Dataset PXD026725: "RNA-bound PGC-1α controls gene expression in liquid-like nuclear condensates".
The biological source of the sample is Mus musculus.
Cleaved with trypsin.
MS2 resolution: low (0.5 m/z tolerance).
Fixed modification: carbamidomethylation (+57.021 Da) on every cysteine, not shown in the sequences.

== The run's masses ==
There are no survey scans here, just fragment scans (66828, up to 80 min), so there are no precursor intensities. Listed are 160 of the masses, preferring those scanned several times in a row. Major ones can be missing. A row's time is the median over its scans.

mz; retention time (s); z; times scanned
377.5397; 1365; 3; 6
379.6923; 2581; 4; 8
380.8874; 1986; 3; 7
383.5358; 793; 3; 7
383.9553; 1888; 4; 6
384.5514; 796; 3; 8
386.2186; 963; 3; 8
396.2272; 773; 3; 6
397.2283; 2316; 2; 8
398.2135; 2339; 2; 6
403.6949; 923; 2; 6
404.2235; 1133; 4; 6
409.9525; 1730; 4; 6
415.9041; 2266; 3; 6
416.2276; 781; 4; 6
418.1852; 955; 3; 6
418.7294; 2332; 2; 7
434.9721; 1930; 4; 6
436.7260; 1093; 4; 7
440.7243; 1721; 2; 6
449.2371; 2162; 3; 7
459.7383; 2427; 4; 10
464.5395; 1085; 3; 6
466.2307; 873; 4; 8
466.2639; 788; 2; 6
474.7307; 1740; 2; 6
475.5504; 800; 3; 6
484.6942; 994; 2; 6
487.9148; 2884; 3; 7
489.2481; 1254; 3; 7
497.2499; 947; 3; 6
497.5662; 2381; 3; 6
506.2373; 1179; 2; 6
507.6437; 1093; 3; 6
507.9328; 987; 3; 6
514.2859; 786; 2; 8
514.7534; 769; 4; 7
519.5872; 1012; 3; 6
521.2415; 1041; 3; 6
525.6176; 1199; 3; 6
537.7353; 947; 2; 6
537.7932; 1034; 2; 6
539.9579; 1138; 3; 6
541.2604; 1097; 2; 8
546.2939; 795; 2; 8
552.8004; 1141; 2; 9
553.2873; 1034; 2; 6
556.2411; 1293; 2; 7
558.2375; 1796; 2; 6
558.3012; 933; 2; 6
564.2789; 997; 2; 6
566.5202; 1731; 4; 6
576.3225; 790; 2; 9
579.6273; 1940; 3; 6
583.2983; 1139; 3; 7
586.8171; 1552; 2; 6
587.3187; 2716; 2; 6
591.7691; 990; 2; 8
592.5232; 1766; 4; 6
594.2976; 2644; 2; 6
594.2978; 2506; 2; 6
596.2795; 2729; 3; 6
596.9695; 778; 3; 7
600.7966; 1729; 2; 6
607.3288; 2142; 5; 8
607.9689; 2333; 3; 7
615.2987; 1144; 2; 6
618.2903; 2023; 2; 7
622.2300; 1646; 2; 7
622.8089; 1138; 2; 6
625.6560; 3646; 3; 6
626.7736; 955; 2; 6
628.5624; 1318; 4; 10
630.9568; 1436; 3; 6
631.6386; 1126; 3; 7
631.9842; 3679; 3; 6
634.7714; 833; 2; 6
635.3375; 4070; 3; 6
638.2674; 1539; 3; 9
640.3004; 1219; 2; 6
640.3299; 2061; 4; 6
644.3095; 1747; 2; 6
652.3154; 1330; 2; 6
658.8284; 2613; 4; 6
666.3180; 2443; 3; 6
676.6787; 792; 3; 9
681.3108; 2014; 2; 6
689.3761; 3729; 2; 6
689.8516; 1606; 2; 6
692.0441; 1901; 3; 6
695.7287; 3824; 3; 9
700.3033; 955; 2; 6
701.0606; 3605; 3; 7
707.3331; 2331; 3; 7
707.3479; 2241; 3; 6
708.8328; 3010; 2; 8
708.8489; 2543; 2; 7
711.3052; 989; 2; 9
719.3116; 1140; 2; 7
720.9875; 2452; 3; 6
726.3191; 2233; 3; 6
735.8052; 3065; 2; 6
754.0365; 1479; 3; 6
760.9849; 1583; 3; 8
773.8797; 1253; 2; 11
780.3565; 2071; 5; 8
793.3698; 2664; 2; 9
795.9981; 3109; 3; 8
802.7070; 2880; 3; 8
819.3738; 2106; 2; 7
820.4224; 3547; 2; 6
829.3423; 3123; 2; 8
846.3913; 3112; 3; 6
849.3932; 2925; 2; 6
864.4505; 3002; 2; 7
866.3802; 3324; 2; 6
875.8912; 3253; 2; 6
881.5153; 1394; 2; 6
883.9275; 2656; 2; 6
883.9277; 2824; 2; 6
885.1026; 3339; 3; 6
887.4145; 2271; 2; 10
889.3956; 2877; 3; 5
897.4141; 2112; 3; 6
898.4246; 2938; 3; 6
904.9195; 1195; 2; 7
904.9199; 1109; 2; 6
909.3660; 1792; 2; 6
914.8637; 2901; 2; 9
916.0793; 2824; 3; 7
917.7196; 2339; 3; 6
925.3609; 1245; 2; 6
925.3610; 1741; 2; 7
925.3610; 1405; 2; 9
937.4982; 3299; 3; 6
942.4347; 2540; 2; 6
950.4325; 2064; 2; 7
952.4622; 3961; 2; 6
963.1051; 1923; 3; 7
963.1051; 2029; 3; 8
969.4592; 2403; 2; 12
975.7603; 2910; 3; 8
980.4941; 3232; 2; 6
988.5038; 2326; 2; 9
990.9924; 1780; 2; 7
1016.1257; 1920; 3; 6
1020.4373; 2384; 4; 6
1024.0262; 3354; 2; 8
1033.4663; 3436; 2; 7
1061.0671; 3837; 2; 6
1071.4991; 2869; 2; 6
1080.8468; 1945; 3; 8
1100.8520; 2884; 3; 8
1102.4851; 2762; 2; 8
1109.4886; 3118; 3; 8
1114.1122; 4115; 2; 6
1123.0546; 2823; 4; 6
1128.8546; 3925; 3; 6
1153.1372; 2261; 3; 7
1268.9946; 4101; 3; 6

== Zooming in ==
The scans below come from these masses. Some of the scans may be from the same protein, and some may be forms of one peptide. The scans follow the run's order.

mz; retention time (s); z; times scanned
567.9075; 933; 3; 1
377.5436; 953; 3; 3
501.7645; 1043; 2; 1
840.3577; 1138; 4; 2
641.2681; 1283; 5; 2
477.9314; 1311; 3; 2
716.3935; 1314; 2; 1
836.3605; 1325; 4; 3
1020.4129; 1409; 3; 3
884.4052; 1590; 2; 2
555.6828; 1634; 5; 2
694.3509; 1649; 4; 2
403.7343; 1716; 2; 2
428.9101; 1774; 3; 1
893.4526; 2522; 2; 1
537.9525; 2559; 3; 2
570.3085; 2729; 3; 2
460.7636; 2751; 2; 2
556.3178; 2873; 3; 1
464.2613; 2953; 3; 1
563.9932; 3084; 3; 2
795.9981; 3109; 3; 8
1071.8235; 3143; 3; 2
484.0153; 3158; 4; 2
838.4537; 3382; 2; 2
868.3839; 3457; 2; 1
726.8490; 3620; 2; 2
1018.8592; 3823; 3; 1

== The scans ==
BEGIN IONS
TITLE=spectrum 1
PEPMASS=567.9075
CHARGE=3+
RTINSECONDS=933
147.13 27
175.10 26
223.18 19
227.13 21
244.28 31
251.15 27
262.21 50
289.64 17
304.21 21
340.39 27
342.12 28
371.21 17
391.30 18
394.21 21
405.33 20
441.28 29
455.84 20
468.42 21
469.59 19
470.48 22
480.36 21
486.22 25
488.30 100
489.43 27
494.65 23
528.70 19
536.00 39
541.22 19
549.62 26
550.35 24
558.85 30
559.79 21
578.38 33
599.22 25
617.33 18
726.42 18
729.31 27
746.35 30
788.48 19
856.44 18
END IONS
Top candidate: SDHKEETEEEPEDK
Chance of being right: 99%
Not ruled out: -
Fragment ions:
  147.13 y1
  175.10 a2
  262.21 y2
  391.30 y3
  405.33 b7-H2O++
  468.42 b4
  488.30 y4
  489.43 y4 isotope
  617.33 y5
  726.42 b6
  729.31 y6-NH3
  746.35 y6

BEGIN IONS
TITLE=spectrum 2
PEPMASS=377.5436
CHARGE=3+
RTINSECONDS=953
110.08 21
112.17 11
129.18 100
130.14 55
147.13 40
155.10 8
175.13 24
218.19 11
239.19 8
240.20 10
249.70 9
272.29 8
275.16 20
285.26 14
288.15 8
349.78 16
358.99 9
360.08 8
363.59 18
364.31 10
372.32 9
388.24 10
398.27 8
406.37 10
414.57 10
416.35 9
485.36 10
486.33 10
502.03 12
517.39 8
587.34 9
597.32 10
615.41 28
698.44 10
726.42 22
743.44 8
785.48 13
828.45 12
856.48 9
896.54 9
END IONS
Top candidate: KEREAELGAK
Chance of being right: 99%
Not ruled out: -
Fragment ions:
  129.18 y1-H2O
  147.13 y1
  218.19 y2
  240.20 b2-H2O
  272.29 b4++
  275.16 y3
  372.32 b6++
  388.24 y4
  502.03 y9++
  517.39 y5
  597.32 b5-NH3
  743.44 b6
  856.48 b7

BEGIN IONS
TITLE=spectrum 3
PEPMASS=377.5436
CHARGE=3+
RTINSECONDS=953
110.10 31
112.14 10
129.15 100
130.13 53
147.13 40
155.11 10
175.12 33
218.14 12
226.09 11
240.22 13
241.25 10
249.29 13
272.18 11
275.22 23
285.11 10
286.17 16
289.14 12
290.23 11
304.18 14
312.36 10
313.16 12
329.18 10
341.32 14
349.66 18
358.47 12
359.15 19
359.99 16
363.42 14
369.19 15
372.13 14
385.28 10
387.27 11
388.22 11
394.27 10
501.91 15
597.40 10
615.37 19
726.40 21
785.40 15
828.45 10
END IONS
Same precursor as scan 2 and at about the same time. Recurring here: scan 2's b4++, y1, y2, y3 and y9++.
Top candidate: KEREAELGAK
Chance of being right: 99%
Not ruled out: -
Fragment ions:
  129.15 y1-H2O
  147.13 y1
  218.14 y2
  240.22 b2-H2O
  272.18 b4++
  275.22 y3
  359.15 y7++
  363.42 b6-H2O++
  501.91 y9++

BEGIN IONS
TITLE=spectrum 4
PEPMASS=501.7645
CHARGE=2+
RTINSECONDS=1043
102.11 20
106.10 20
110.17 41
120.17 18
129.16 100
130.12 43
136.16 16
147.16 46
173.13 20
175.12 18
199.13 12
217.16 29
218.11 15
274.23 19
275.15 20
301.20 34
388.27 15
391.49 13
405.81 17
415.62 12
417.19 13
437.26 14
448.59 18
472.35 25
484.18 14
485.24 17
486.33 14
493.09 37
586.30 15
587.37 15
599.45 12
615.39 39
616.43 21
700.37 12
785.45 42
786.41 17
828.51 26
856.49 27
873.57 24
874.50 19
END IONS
Compared with scan 2, the neutral mass is about 128.09 Da lighter. Shared peaks include scan 2's y1, y3 and y4. Shifted by that mass: scan 2's b6 to 615.39 (b5 here).
Top candidate: EREAELGAK
Chance of being right: 99%
Not ruled out: -
Fragment ions:
  102.11 a1
  129.16 y1-H2O
  147.16 y1
  275.15 y3
  388.27 y4
  437.26 y8++
  493.09 prec-H2O++
  587.37 a5
  615.39 b5
  616.43 b5 isotope
  700.37 y7-NH3
  785.45 b7
  786.41 b7 isotope
  828.51 a8
  856.49 b8
  873.57 y8

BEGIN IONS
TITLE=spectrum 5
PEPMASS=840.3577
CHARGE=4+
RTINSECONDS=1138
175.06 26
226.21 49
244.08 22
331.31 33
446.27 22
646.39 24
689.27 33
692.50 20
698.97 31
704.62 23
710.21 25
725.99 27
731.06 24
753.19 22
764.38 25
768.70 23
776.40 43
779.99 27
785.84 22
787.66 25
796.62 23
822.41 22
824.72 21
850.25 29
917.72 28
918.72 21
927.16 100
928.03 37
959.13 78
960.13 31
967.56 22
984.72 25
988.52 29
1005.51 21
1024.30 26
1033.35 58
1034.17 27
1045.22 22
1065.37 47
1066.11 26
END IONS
Top candidate: NECNQCKAPKPDGPGGGPGGSHM(+15.99)GGNYGDDRR
Chance of being right: 90%
Not ruled out: -
Fragment ions:
  175.06 y1
  226.21 b2-H2O
  244.08 b2
  331.31 y2
  446.27 y3
  646.39 b5
  753.19 y23+++
  764.38 y6-NH3
  796.62 y15++
  822.41 b25+++
  824.72 y16++
  959.13 y20++
  988.52 b8-NH3
  1005.51 b8
  1065.37 y22++

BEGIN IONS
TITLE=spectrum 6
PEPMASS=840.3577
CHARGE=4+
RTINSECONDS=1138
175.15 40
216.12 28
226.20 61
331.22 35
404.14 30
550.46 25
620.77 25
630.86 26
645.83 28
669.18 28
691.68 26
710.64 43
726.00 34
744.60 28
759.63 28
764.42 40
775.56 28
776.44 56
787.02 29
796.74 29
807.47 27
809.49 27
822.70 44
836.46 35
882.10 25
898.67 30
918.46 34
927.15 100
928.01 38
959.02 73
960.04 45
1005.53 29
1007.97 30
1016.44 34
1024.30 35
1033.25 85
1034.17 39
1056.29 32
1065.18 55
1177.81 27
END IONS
Same precursor as scan 5 and at about the same time. Recurring here: that scan's b8, y1, y2, y15++, y20++ and y22++.
Top candidate: NECNQCKAPKPDGPGGGPGGSHM(+15.99)GGNYGDDRR
Chance of being right: 90%
Not ruled out: -
Fragment ions:
  175.15 y1
  216.12 a2
  226.20 b2-H2O
  331.22 y2
  404.14 b3
  550.46 y16+++
  620.77 y19+++
  710.64 y22+++
  796.74 y15++
  809.49 y25+++
  882.10 y18++
  959.02 y20++
  1005.53 b8
  1016.44 y21++
  1033.25 b21++ or y30-H2O+++
  1065.18 y22++
  1177.81 y24++

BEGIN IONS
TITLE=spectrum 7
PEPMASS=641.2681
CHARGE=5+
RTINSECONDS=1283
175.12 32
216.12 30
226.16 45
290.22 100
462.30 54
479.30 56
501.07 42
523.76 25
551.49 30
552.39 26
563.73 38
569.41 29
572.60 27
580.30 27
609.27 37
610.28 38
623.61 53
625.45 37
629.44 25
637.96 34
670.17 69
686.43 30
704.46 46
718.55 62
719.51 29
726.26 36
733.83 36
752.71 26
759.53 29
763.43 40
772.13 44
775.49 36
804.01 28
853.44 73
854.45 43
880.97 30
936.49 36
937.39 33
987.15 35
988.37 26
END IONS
Relative to scan 5, this peptide measures about 156.10 Da lighter. The peaks in common include that scan's y1. Moved by the same mass, divided by the ion's charge: that scan's y3 to 290.22 (y2 here), y15++ to 718.55 (y14++ here), y20++ to 880.97 (y19++ here), y22++ to 987.15 (y21++ here).
Top candidate: NECNQCKAPKPDGPGGGPGGSHM(+15.99)GGNYGDDR
Chance of being right: 90%
Not ruled out: -
Fragment ions:
  175.12 y1
  216.12 a2
  226.16 b2-H2O
  290.22 y2
  462.30 y4
  569.41 y10++
  625.45 y5
  637.96 prec-H2O^5
  718.55 y14++
  775.49 y16++
  804.01 y17++
  853.44 y8
  854.45 y8 isotope
  880.97 y19++
  987.15 y21++

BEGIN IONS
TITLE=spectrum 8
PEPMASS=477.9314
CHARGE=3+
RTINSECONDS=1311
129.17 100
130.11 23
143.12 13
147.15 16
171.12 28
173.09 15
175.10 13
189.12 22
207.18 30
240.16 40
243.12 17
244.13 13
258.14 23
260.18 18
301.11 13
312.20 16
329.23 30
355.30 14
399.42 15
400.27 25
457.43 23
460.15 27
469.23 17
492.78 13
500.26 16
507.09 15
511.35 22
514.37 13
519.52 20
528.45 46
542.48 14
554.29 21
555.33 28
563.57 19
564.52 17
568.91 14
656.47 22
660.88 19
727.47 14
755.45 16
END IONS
Top candidate: KEAAQKVGTVAAATS
Chance of being right: 99%
Not ruled out: -
Fragment ions:
  189.12 y2-H2O
  207.18 y2
  240.16 b2-H2O
  258.14 b2
  260.18 y3-H2O
  312.20 b3-NH3
  329.23 b3
  400.27 b4
  457.43 b9++
  507.09 b10++
  511.35 b5-NH3
  528.45 b5
  542.48 b11++
  568.91 b12-H2O++
  656.47 b6
  755.45 b7

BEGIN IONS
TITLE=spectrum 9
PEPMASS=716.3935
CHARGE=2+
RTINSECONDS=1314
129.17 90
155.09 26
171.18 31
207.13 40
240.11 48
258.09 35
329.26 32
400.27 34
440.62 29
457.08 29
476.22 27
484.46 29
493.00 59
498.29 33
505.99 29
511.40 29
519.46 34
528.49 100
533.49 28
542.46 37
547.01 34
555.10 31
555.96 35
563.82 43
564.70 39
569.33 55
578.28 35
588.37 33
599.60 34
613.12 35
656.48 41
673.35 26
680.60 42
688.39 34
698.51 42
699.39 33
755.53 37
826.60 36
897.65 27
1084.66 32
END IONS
The same neutral mass as scan 8, at another charge and at about the same time. Shared peaks include that scan's b2, b3, b4, b5, b6, b7, b11++ and y2.
Top candidate: KEAAQKVGTVAAATS
Chance of being right: 99%
Not ruled out: -
Fragment ions:
  207.13 y2
  240.11 b2-H2O
  258.09 b2
  329.26 b3
  400.27 b4
  511.40 b5-NH3
  519.46 y6
  528.49 b5
  533.49 b11-H2O++
  542.46 b11++
  656.48 b6
  755.53 b7

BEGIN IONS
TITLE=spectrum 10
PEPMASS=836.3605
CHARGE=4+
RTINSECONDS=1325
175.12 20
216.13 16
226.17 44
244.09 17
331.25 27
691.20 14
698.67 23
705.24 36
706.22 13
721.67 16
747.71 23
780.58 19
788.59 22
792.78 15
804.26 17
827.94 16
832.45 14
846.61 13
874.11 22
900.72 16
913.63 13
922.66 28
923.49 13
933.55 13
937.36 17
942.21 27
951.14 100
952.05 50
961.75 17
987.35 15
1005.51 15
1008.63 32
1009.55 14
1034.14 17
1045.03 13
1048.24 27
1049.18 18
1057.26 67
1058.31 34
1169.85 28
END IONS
Against scan 5, this peptide measures about 15.99 Da lighter. The peaks in common include that scan's b2, b8, y1 and y2. Moved by the same mass, divided by the ion's charge: scan 5's y15++ to 788.59, y20++ to 951.14, y22++ to 1057.26, y23+++ to 747.71.
Top candidate: NECNQCKAPKPDGPGGGPGGSHMGGNYGDDRR
Chance of being right: 99%
Not ruled out: -
Fragment ions:
  175.12 y1
  216.13 a2
  226.17 b2-H2O
  244.09 b2
  331.25 y2
  705.24 y22+++
  721.67 b12++
  747.71 y23+++
  788.59 y15++
  846.61 y26+++
  874.11 y18++
  913.63 y19-H2O++
  922.66 y19++
  951.14 y20++
  961.75 b19++
  987.35 b8-H2O
  1005.51 b8
  1008.63 y21++
  1057.26 y22++
  1169.85 y24++

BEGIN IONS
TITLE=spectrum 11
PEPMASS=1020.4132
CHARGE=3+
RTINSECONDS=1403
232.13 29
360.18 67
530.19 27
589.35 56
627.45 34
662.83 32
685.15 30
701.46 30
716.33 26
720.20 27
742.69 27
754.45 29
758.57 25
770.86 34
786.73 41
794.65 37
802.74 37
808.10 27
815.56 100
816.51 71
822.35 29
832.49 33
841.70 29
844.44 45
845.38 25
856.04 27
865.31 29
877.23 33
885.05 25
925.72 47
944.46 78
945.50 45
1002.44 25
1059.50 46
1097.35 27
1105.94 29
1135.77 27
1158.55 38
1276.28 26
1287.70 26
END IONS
Top candidate: GSSSGATQDSDSSATCSADEVDEPEGGDKGR
Chance of being right: 90%
Not ruled out: -
Fragment ions:
  232.13 y2 or b3
  360.18 y3
  530.19 b7-H2O or y10++
  589.35 y6
  815.56 y8
  944.46 y9
  945.50 y9 isotope
  1059.50 y10
  1158.55 y11
  1287.70 y12

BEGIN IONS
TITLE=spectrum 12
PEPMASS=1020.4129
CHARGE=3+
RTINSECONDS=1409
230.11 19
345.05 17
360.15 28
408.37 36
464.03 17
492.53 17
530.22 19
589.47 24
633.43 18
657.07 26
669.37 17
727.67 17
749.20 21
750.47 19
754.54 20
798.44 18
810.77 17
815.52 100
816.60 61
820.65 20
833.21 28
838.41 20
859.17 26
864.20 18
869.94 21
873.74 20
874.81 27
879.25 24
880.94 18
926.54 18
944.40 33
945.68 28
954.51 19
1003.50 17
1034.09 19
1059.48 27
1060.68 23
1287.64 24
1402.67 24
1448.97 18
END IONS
Same precursor as scan 11 and at about the same time. Recurring here: scan 11's y3, y6, y8, y9, y10 and y12.
Top candidate: GSSSGATQDSDSSATCSADEVDEPEGGDKGR
Chance of being right: 90%
Not ruled out: -
Fragment ions:
  360.15 y3
  408.37 y8++
  530.22 b7-H2O or y10++
  589.47 y6
  750.47 b16++
  798.44 y8-NH3
  815.52 y8
  816.60 y8 isotope
  820.65 b18-H2O++
  838.41 y24+++
  926.54 y9-H2O
  944.40 y9
  1034.09 y20++
  1059.48 y10
  1287.64 y12
  1402.67 y13

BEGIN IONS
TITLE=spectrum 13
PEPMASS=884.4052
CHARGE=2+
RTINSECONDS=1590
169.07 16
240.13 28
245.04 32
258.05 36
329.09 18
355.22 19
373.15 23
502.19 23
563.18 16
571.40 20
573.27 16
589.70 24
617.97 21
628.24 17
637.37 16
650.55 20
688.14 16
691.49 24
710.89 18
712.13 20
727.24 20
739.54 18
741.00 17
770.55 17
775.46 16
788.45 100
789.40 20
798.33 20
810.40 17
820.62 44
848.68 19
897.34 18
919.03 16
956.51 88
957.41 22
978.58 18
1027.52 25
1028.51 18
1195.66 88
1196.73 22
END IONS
Top candidate: DEQEAPAAPAPQTEDAK
Chance of being right: 99%
Not ruled out: -
Fragment ions:
  245.04 b2
  355.22 b3-H2O
  373.15 b3
  502.19 b4
  563.18 y5
  573.27 b5
  691.49 y6
  788.45 y7
  789.40 y7 isotope
  956.51 y9
  957.41 y9 isotope
  1027.52 y10
  1028.51 y10 isotope
  1195.66 y12
  1196.73 y12 isotope

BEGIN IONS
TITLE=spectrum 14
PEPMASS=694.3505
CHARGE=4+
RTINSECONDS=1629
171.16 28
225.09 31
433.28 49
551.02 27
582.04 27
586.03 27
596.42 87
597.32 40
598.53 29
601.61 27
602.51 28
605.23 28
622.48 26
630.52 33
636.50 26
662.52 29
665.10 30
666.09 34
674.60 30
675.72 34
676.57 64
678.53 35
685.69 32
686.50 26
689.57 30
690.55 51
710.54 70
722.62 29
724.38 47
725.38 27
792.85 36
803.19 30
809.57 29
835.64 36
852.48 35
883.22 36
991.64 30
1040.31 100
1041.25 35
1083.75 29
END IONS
Top candidate: HSSSPLSPGGPTHLAKPTATSSSERER
Chance of being right: 90%
Not ruled out: -
Fragment ions:
  225.09 b2
  636.50 y18-H2O+++ or b20-H2O+++
  676.57 y5
  678.53 b14++
  710.54 y13++
  792.85 y23+++
  835.64 y15++
  991.64 y19++
  1040.31 y20++
  1083.75 y21++

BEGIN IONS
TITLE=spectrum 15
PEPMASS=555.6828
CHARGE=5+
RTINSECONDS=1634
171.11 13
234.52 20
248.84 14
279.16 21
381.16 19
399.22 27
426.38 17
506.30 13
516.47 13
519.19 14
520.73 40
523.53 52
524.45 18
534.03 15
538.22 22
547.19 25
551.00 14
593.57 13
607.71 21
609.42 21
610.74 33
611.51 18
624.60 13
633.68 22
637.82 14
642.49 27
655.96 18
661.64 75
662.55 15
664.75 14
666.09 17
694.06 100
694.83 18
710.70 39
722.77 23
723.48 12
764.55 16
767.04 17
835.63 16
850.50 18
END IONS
Top candidate: HSSSPLSPGGPTHLAKPTATSSSERER
Chance of being right: 90%
Not ruled out: -
Fragment ions:
  248.84 b5++
  381.16 b4-H2O
  399.22 b4
  519.19 b16+++
  609.42 b6
  610.74 y11++
  642.49 y18+++ or b20+++
  661.64 y19+++
  694.06 y20+++
  710.70 y13++
  767.04 y14++
  835.63 y15++
  850.50 y7 or b9

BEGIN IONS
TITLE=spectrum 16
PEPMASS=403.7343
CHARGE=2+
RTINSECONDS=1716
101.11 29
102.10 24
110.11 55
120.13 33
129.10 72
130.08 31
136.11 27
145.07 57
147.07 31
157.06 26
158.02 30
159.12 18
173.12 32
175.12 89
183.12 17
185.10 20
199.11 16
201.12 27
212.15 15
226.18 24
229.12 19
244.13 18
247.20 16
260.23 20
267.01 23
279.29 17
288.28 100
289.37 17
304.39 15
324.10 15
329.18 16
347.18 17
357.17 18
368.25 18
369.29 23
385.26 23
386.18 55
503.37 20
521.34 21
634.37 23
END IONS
Top candidate: TALSSSLK
Chance of being right: 99%
Not ruled out: -
Fragment ions:
  129.10 y1-H2O
  145.07 a2
  147.07 y1
  173.12 b2
  260.23 y2
  347.18 y3
  521.34 y5
  634.37 y6

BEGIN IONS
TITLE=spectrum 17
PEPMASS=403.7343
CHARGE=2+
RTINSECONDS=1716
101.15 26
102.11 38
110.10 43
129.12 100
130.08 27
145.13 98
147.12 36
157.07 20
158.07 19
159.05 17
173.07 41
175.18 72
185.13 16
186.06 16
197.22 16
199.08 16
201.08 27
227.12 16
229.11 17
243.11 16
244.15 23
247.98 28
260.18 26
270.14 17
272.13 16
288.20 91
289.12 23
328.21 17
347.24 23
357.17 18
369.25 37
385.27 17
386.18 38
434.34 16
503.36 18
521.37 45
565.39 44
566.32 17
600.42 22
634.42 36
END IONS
The same precursor as scan 16 and at about the same time. Recurring here: that scan's b2, y1, y2, y3, y5 and y6.
Top candidate: TALSSSLK
Chance of being right: 99%
Not ruled out: -
Fragment ions:
  129.12 y1-H2O
  145.13 a2
  147.12 y1
  173.07 b2
  260.18 y2
  347.24 y3
  434.34 y4
  521.37 y5
  634.42 y6

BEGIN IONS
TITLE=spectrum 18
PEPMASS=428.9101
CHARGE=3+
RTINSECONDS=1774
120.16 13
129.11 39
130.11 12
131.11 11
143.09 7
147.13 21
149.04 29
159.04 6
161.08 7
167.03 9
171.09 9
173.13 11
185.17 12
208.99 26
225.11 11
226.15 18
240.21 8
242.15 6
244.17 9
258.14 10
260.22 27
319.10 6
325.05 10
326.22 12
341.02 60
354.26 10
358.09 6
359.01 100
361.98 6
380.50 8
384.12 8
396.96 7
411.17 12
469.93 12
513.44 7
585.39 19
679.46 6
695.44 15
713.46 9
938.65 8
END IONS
Top candidate: ASTSPQKPLDLK
Chance of being right: 99%
Not ruled out: -
Fragment ions:
  129.11 y1-H2O
  147.13 y1
  159.04 b2
  260.22 y2
  319.10 a4
  469.93 y8++
  585.39 y5
  695.44 y6-H2O
  713.46 y6
  938.65 y8

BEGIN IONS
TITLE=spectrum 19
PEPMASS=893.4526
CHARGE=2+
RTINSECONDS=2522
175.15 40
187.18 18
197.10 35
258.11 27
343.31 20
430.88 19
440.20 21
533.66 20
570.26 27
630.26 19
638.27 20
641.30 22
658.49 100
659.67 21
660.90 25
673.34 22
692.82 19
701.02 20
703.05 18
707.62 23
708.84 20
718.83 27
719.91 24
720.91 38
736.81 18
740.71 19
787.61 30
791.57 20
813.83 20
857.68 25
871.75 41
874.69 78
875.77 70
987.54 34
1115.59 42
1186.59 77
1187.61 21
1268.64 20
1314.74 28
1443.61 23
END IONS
Top candidate: LTQEQAQLSEPLGTDR
Chance of being right: 99%
Not ruled out: -
Fragment ions:
  175.15 y1
  187.18 a2
  197.10 b2-H2O
  343.31 b3
  641.30 y6-NH3
  658.49 y6
  659.67 y6 isotope
  787.61 y7
  874.69 y8
  987.54 y9
  1115.59 y10
  1186.59 y11
  1187.61 y11 isotope
  1314.74 y12
  1443.61 y13

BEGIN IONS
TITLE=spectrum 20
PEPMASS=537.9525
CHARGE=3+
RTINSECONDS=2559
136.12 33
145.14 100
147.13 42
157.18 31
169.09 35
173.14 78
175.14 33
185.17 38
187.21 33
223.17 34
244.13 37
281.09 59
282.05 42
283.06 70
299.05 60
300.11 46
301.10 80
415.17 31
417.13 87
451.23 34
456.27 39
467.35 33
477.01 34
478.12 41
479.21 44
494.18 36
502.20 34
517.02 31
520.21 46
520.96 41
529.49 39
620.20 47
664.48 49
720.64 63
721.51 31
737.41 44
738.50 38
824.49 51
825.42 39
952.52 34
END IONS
Top candidate: TALSSSLKSPYCGIK
Chance of being right: 99%
Not ruled out: -
Fragment ions:
  136.12 immonium Y
  145.14 a2
  147.13 y1
  173.14 b2
  477.01 y8++
  620.20 y11++
  720.64 y13++
  737.41 y6
  824.49 y7
  952.52 y8

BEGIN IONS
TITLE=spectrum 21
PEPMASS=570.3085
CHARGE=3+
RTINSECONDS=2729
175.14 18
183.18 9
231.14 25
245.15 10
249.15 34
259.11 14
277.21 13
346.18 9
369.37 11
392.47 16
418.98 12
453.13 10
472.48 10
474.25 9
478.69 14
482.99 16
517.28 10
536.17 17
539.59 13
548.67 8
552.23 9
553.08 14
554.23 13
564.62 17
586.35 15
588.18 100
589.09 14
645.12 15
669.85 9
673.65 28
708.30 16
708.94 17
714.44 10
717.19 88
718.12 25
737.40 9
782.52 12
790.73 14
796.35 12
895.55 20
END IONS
Top candidate: EFSGNPIKVSFATRR
Chance of being right: 99%
Not ruled out: -
Fragment ions:
  175.14 y1
  249.15 a2
  259.11 b2-H2O
  277.21 b2
  346.18 b3-H2O
  369.37 y6++
  392.47 y10+++
  418.98 y7++
  482.99 y8++
  517.28 b5-H2O
  539.59 y9++
  564.62 prec-H2O+++
  588.18 y10++
  645.12 y11++
  673.65 y12++
  717.19 y13++
  737.40 y6
  790.73 y14++

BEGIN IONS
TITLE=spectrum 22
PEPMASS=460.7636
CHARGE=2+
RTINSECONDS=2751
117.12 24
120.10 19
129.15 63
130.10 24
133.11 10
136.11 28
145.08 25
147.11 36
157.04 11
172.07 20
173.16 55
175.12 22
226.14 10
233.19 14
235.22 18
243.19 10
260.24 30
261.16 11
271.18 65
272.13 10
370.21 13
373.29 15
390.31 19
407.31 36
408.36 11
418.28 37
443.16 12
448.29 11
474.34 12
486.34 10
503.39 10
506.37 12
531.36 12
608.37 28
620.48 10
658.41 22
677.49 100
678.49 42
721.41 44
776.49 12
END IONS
Top candidate: SGVGNVFIK
Chance of being right: 99%
Not ruled out: -
Fragment ions:
  117.12 a2
  120.10 immonium F
  129.15 y1-H2O
  145.08 b2
  147.11 y1
  226.14 b3-H2O
  243.19 y2-NH3
  260.24 y2
  390.31 y3-NH3
  407.31 y3
  408.36 y3 isotope
  486.34 a6
  506.37 y4
  620.48 y5
  677.49 y6
  678.49 y6 isotope
  776.49 y7

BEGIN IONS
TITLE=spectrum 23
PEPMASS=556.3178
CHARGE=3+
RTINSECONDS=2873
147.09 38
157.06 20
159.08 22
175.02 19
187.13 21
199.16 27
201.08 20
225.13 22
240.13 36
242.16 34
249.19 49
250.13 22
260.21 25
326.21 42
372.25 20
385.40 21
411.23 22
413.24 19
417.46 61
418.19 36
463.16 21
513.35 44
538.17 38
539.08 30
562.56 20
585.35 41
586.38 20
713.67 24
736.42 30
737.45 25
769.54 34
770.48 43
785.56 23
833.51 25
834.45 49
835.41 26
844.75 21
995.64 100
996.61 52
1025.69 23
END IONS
Top candidate: LQSSQKPLEAPLDLK
Chance of being right: 99%
Not ruled out: -
Fragment ions:
  147.09 y1
  225.13 b2-NH3
  242.16 b2
  260.21 y2
  385.40 b7++
  418.19 y11+++
  562.56 y10++
  585.35 y5
  586.38 y5 isotope
  713.67 y13++
  769.54 b7
  785.56 y7
  995.64 y9
  996.61 y9 isotope

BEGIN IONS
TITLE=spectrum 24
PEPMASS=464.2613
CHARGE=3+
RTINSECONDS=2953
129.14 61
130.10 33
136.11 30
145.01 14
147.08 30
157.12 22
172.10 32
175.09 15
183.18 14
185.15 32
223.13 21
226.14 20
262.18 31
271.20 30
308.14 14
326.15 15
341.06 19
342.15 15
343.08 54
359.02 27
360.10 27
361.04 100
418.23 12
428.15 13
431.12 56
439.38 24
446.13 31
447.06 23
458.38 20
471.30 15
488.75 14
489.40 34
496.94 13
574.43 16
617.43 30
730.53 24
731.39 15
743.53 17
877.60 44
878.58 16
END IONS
Against scan 22, this peptide measures about 470.25 Da heavier. Recurring here: scan 22's b2 and y1. Shifted by that mass: that scan's y2 to 730.53 (y6 here), y3 to 877.60 (y7 here).
Top candidate: SGVGNVFIKNLDK
Chance of being right: 99%
Not ruled out: -
Fragment ions:
  129.14 y1-H2O
  145.01 b2
  147.08 y1
  226.14 b3-H2O
  262.18 y2
  439.38 y7++
  458.38 prec-H2O+++
  471.30 y4-H2O
  488.75 y8++
  489.40 y4
  574.43 y10++
  617.43 y5
  730.53 y6
  731.39 y6 isotope
  877.60 y7
  878.58 y7 isotope

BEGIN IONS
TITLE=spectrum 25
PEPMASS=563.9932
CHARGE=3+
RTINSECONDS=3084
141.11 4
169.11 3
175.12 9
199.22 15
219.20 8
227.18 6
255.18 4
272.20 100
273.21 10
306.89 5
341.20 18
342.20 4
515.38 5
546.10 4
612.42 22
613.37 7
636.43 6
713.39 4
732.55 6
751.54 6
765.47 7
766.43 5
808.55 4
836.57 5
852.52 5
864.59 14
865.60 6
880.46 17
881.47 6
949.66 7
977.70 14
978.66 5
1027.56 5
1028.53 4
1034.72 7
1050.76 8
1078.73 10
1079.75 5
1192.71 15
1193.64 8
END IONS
Top candidate: LLSPRPSLLTPAGDPR
Chance of being right: 99%
Not ruled out: -
Fragment ions:
  175.12 y1
  199.22 a2
  227.18 b2
  255.18 y2-NH3
  272.20 y2
  306.89 y6++
  515.38 y5
  612.42 y6
  613.37 y6 isotope
  636.43 a6
  713.39 y7
  732.55 y14++
  751.54 b7
  808.55 y8-H2O
  864.59 b8
  865.60 b8 isotope
  977.70 b9
  978.66 b9 isotope
  1078.73 b10
  1079.75 b10 isotope

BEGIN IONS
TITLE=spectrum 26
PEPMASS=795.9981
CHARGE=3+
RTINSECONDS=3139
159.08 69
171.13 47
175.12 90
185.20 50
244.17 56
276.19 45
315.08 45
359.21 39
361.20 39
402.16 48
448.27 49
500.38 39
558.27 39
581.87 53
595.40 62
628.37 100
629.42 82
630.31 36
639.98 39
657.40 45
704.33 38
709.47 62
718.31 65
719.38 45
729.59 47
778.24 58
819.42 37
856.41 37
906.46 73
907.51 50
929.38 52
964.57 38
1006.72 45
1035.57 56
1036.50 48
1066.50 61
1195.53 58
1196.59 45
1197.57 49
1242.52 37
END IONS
Top candidate: AGDWKCPNPTCENM(+15.99)NFSWR
Chance of being right: 99%
Not ruled out: -
Fragment ions:
  159.08 immonium W
  175.12 y1
  244.17 b3
  361.20 y2
  448.27 y3
  558.27 b5
  595.40 y4
  709.47 y5
  718.31 b6
  729.59 y11++
  856.41 y6
  929.38 b8

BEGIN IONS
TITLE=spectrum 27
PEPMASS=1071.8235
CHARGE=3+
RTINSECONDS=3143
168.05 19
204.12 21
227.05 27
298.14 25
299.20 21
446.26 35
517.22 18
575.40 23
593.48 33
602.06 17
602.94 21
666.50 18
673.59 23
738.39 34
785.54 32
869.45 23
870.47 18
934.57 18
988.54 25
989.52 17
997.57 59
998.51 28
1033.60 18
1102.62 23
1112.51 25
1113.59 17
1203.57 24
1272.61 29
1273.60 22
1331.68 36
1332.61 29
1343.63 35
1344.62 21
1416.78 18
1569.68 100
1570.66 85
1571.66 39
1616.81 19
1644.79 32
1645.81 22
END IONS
Top candidate: VAQAFREGENTQIAEPEACDQMYESLAR
Chance of being right: 99%
Not ruled out: -
Fragment ions:
  446.26 y4
  517.22 b5
  575.40 y5
  666.50 b12++
  738.39 y6
  785.54 y13++
  869.45 y7
  988.54 b9
  989.52 b9 isotope
  997.57 y8
  998.51 y8 isotope
  1102.62 b10
  1112.51 y9
  1203.57 b11
  1272.61 y10
  1273.60 y10 isotope
  1331.68 b12
  1332.61 b12 isotope
  1343.63 y11
  1344.62 y11 isotope
  1416.78 a13
  1569.68 y13
  1570.66 y13 isotope
  1616.81 a15
  1644.79 b15
  1645.81 b15 isotope

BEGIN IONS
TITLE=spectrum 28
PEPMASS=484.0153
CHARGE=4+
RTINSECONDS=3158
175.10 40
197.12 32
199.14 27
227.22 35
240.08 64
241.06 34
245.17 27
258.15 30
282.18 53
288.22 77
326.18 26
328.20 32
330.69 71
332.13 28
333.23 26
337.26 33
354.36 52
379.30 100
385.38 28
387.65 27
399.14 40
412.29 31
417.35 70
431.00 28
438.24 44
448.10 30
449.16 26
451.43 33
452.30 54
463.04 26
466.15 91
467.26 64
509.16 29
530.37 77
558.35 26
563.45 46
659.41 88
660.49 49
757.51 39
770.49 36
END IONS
Top candidate: EKTQSKPFSIQELELR
Chance of being right: 90%
Not ruled out: -
Fragment ions:
  175.10 y1
  258.15 b2
  288.22 y2
  417.35 y3
  530.37 y4
  659.41 y5
  660.49 y5 isotope

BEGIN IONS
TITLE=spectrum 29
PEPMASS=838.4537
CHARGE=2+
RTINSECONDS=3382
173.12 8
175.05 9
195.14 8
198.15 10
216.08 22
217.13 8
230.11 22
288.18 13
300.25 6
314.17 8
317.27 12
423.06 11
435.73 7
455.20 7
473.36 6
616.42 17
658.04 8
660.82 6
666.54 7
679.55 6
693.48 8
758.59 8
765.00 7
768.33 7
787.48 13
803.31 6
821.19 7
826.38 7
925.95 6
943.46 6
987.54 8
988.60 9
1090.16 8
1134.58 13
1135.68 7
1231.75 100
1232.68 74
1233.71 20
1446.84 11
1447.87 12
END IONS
Top candidate: TQSKPFSIQELELR
Chance of being right: 99%
Not ruled out: -
Fragment ions:
  175.05 y1
  230.11 b2
  288.18 y2
  300.25 b3-NH3
  317.27 b3
  616.42 y10++
  787.48 y6
  987.54 y8
  1134.58 y9
  1135.68 y9 isotope
  1231.75 y10
  1232.68 y10 isotope
  1446.84 y12

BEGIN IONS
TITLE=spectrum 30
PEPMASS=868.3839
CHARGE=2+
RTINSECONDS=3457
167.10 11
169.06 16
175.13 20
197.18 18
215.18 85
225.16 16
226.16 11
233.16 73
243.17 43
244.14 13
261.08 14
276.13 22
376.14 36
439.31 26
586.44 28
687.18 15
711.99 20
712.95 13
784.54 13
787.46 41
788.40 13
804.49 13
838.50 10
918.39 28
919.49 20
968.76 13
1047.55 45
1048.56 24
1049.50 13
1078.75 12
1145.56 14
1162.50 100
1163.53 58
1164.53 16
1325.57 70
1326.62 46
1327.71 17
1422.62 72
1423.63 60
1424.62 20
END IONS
Top candidate: SQCTPLFMNAYTM(+15.99)R
Chance of being right: 70%
Not ruled out: SQCTPLFM(+15.99)NAYTMR, probability 20%
The peaks do not settle the modification site.
Fragment ions under the best match:
  175.13 y1
  376.14 b3
  586.44 y4
  687.18 b6
  1145.56 y9-NH3
  1162.50 y9
  1163.53 y9 isotope

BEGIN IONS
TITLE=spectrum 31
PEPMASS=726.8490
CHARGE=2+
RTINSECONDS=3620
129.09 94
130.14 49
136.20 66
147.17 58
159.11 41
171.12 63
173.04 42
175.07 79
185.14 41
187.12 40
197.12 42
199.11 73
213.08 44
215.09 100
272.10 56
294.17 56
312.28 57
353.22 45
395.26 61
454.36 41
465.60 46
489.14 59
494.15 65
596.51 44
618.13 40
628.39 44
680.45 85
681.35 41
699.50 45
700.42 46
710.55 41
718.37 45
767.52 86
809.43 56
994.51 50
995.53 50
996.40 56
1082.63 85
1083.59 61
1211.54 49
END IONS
Top candidate: ELQSWEWVYGR
Chance of being right: 99%
Not ruled out: -
Fragment ions:
  136.20 immonium Y
  159.11 immonium W
  175.07 y1
  215.09 a2
  353.22 b3-H2O
  395.26 y3
  680.45 y5
  681.35 y5 isotope
  809.43 y6
  995.53 y7
  1082.63 y8
  1083.59 y8 isotope

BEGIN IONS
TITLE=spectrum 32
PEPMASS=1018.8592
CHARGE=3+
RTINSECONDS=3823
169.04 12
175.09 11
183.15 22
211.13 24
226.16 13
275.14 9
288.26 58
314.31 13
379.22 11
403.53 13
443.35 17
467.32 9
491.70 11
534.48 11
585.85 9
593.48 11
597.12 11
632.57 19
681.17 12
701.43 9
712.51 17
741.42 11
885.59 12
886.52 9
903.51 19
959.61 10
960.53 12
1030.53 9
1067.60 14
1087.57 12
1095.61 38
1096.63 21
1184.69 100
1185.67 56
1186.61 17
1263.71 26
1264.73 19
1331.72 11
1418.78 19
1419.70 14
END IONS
Top candidate: HHPQQLSGPLPAPLYSFPGASCPVLDLR
Chance of being right: 99%
Not ruled out: -
Fragment ions:
  175.09 y1
  275.14 b2
  288.26 y2
  443.35 b8++
  597.12 b11++
  632.57 b12++
  681.17 b13++
  712.51 y6
  741.42 b6
  885.59 b8
  959.61 y8
  1030.53 y9
  1067.60 a10
  1087.57 y10
  1095.61 b10
  1096.63 b10 isotope
  1184.69 y11
  1185.67 y11 isotope
  1263.71 b12
  1264.73 b12 isotope
  1331.72 y12
  1418.78 y13
  1419.70 y13 isotope

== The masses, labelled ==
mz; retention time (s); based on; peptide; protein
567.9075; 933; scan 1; SDHKEETEEEPEDK; Ncor2
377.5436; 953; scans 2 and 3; KEREAELGAK; Pabpc4
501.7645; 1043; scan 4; EREAELGAK; Pabpc4
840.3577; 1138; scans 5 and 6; NECNQCKAPKPDGPGGGPGGSHM(+15.99)GGNYGDDRR; Fus
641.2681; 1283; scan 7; NECNQCKAPKPDGPGGGPGGSHM(+15.99)GGNYGDDR; Fus
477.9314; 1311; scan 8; KEAAQKVGTVAAATS; Pabpc4
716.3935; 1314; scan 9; KEAAQKVGTVAAATS; Pabpc4
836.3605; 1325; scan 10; NECNQCKAPKPDGPGGGPGGSHMGGNYGDDRR; Fus
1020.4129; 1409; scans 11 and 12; GSSSGATQDSDSSATCSADEVDEPEGGDKGR; Ncor2
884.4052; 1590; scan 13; DEQEAPAAPAPQTEDAK; Ncor2
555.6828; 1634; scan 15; HSSSPLSPGGPTHLAKPTATSSSERER; Ncor2
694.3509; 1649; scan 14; HSSSPLSPGGPTHLAKPTATSSSERER; Ncor2
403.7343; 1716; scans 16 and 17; TALSSSLK; Lipt1
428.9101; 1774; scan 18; ASTSPQKPLDLK; Ncor2
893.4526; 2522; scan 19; LTQEQAQLSEPLGTDR; Ifi207
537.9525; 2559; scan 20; TALSSSLKSPYCGIK; Lipt1
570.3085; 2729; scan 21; EFSGNPIKVSFATRR; Fus
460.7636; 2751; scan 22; SGVGNVFIK; Pabpc4
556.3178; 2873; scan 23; LQSSQKPLEAPLDLK; Ifi207
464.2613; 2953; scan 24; SGVGNVFIKNLDK; Pabpc4
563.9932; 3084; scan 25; LLSPRPSLLTPAGDPR; Ncor2
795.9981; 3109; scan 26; AGDWKCPNPTCENM(+15.99)NFSWR; Fus
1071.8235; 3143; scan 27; VAQAFREGENTQIAEPEACDQMYESLAR; Uqcc2
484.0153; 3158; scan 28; EKTQSKPFSIQELELR; Ncor2
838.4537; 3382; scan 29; TQSKPFSIQELELR; Ncor2
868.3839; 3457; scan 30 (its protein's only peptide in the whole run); SQCTPLFMNAYTM(+15.99)R (site uncertain); Apip (rests on one peptide)
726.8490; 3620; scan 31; ELQSWEWVYGR; Lipt1
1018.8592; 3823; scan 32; HHPQQLSGPLPAPLYSFPGASCPVLDLR; Ncor2

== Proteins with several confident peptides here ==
- Scans 1, 11, 12, 13, 14, 15, 18, 25, 28, 29 and 32: 9 peptides of Nuclear receptor corepressor 2 (Ncor2, Q9WU42). These scans cover residues 818-834, 863-876, 905-963, 1743-1769, 1978-1993 and 2105-2132 of its 2472 residues.
- Scans 2, 3, 4, 8, 9, 22 and 24: 5 peptides of Polyadenylate-binding protein (Pabpc4, Q6PHQ9). These scans cover residues 96-108, 177-186 and 646-660 of its 660 residues.
- Scans 5, 6, 7, 10, 21 and 26: 4 peptides of RNA-binding protein FUS (Fus, P56959). These scans cover residues 351-365 and 416-466 of its 518 residues.
- Scans 16, 17, 20 and 31: 3 peptides of Lipoyl amidotransferase LIPT1, mitochondrial (Lipt1, Q8VCM4). These scans cover residues 187-201 and 265-275 of its 373 residues.
- Scans 19 and 23: 2 peptides of AI607873 protein (Ifi207, B2RWU7). These scans cover residues 171-186 and 263-277 of its 1013 residues.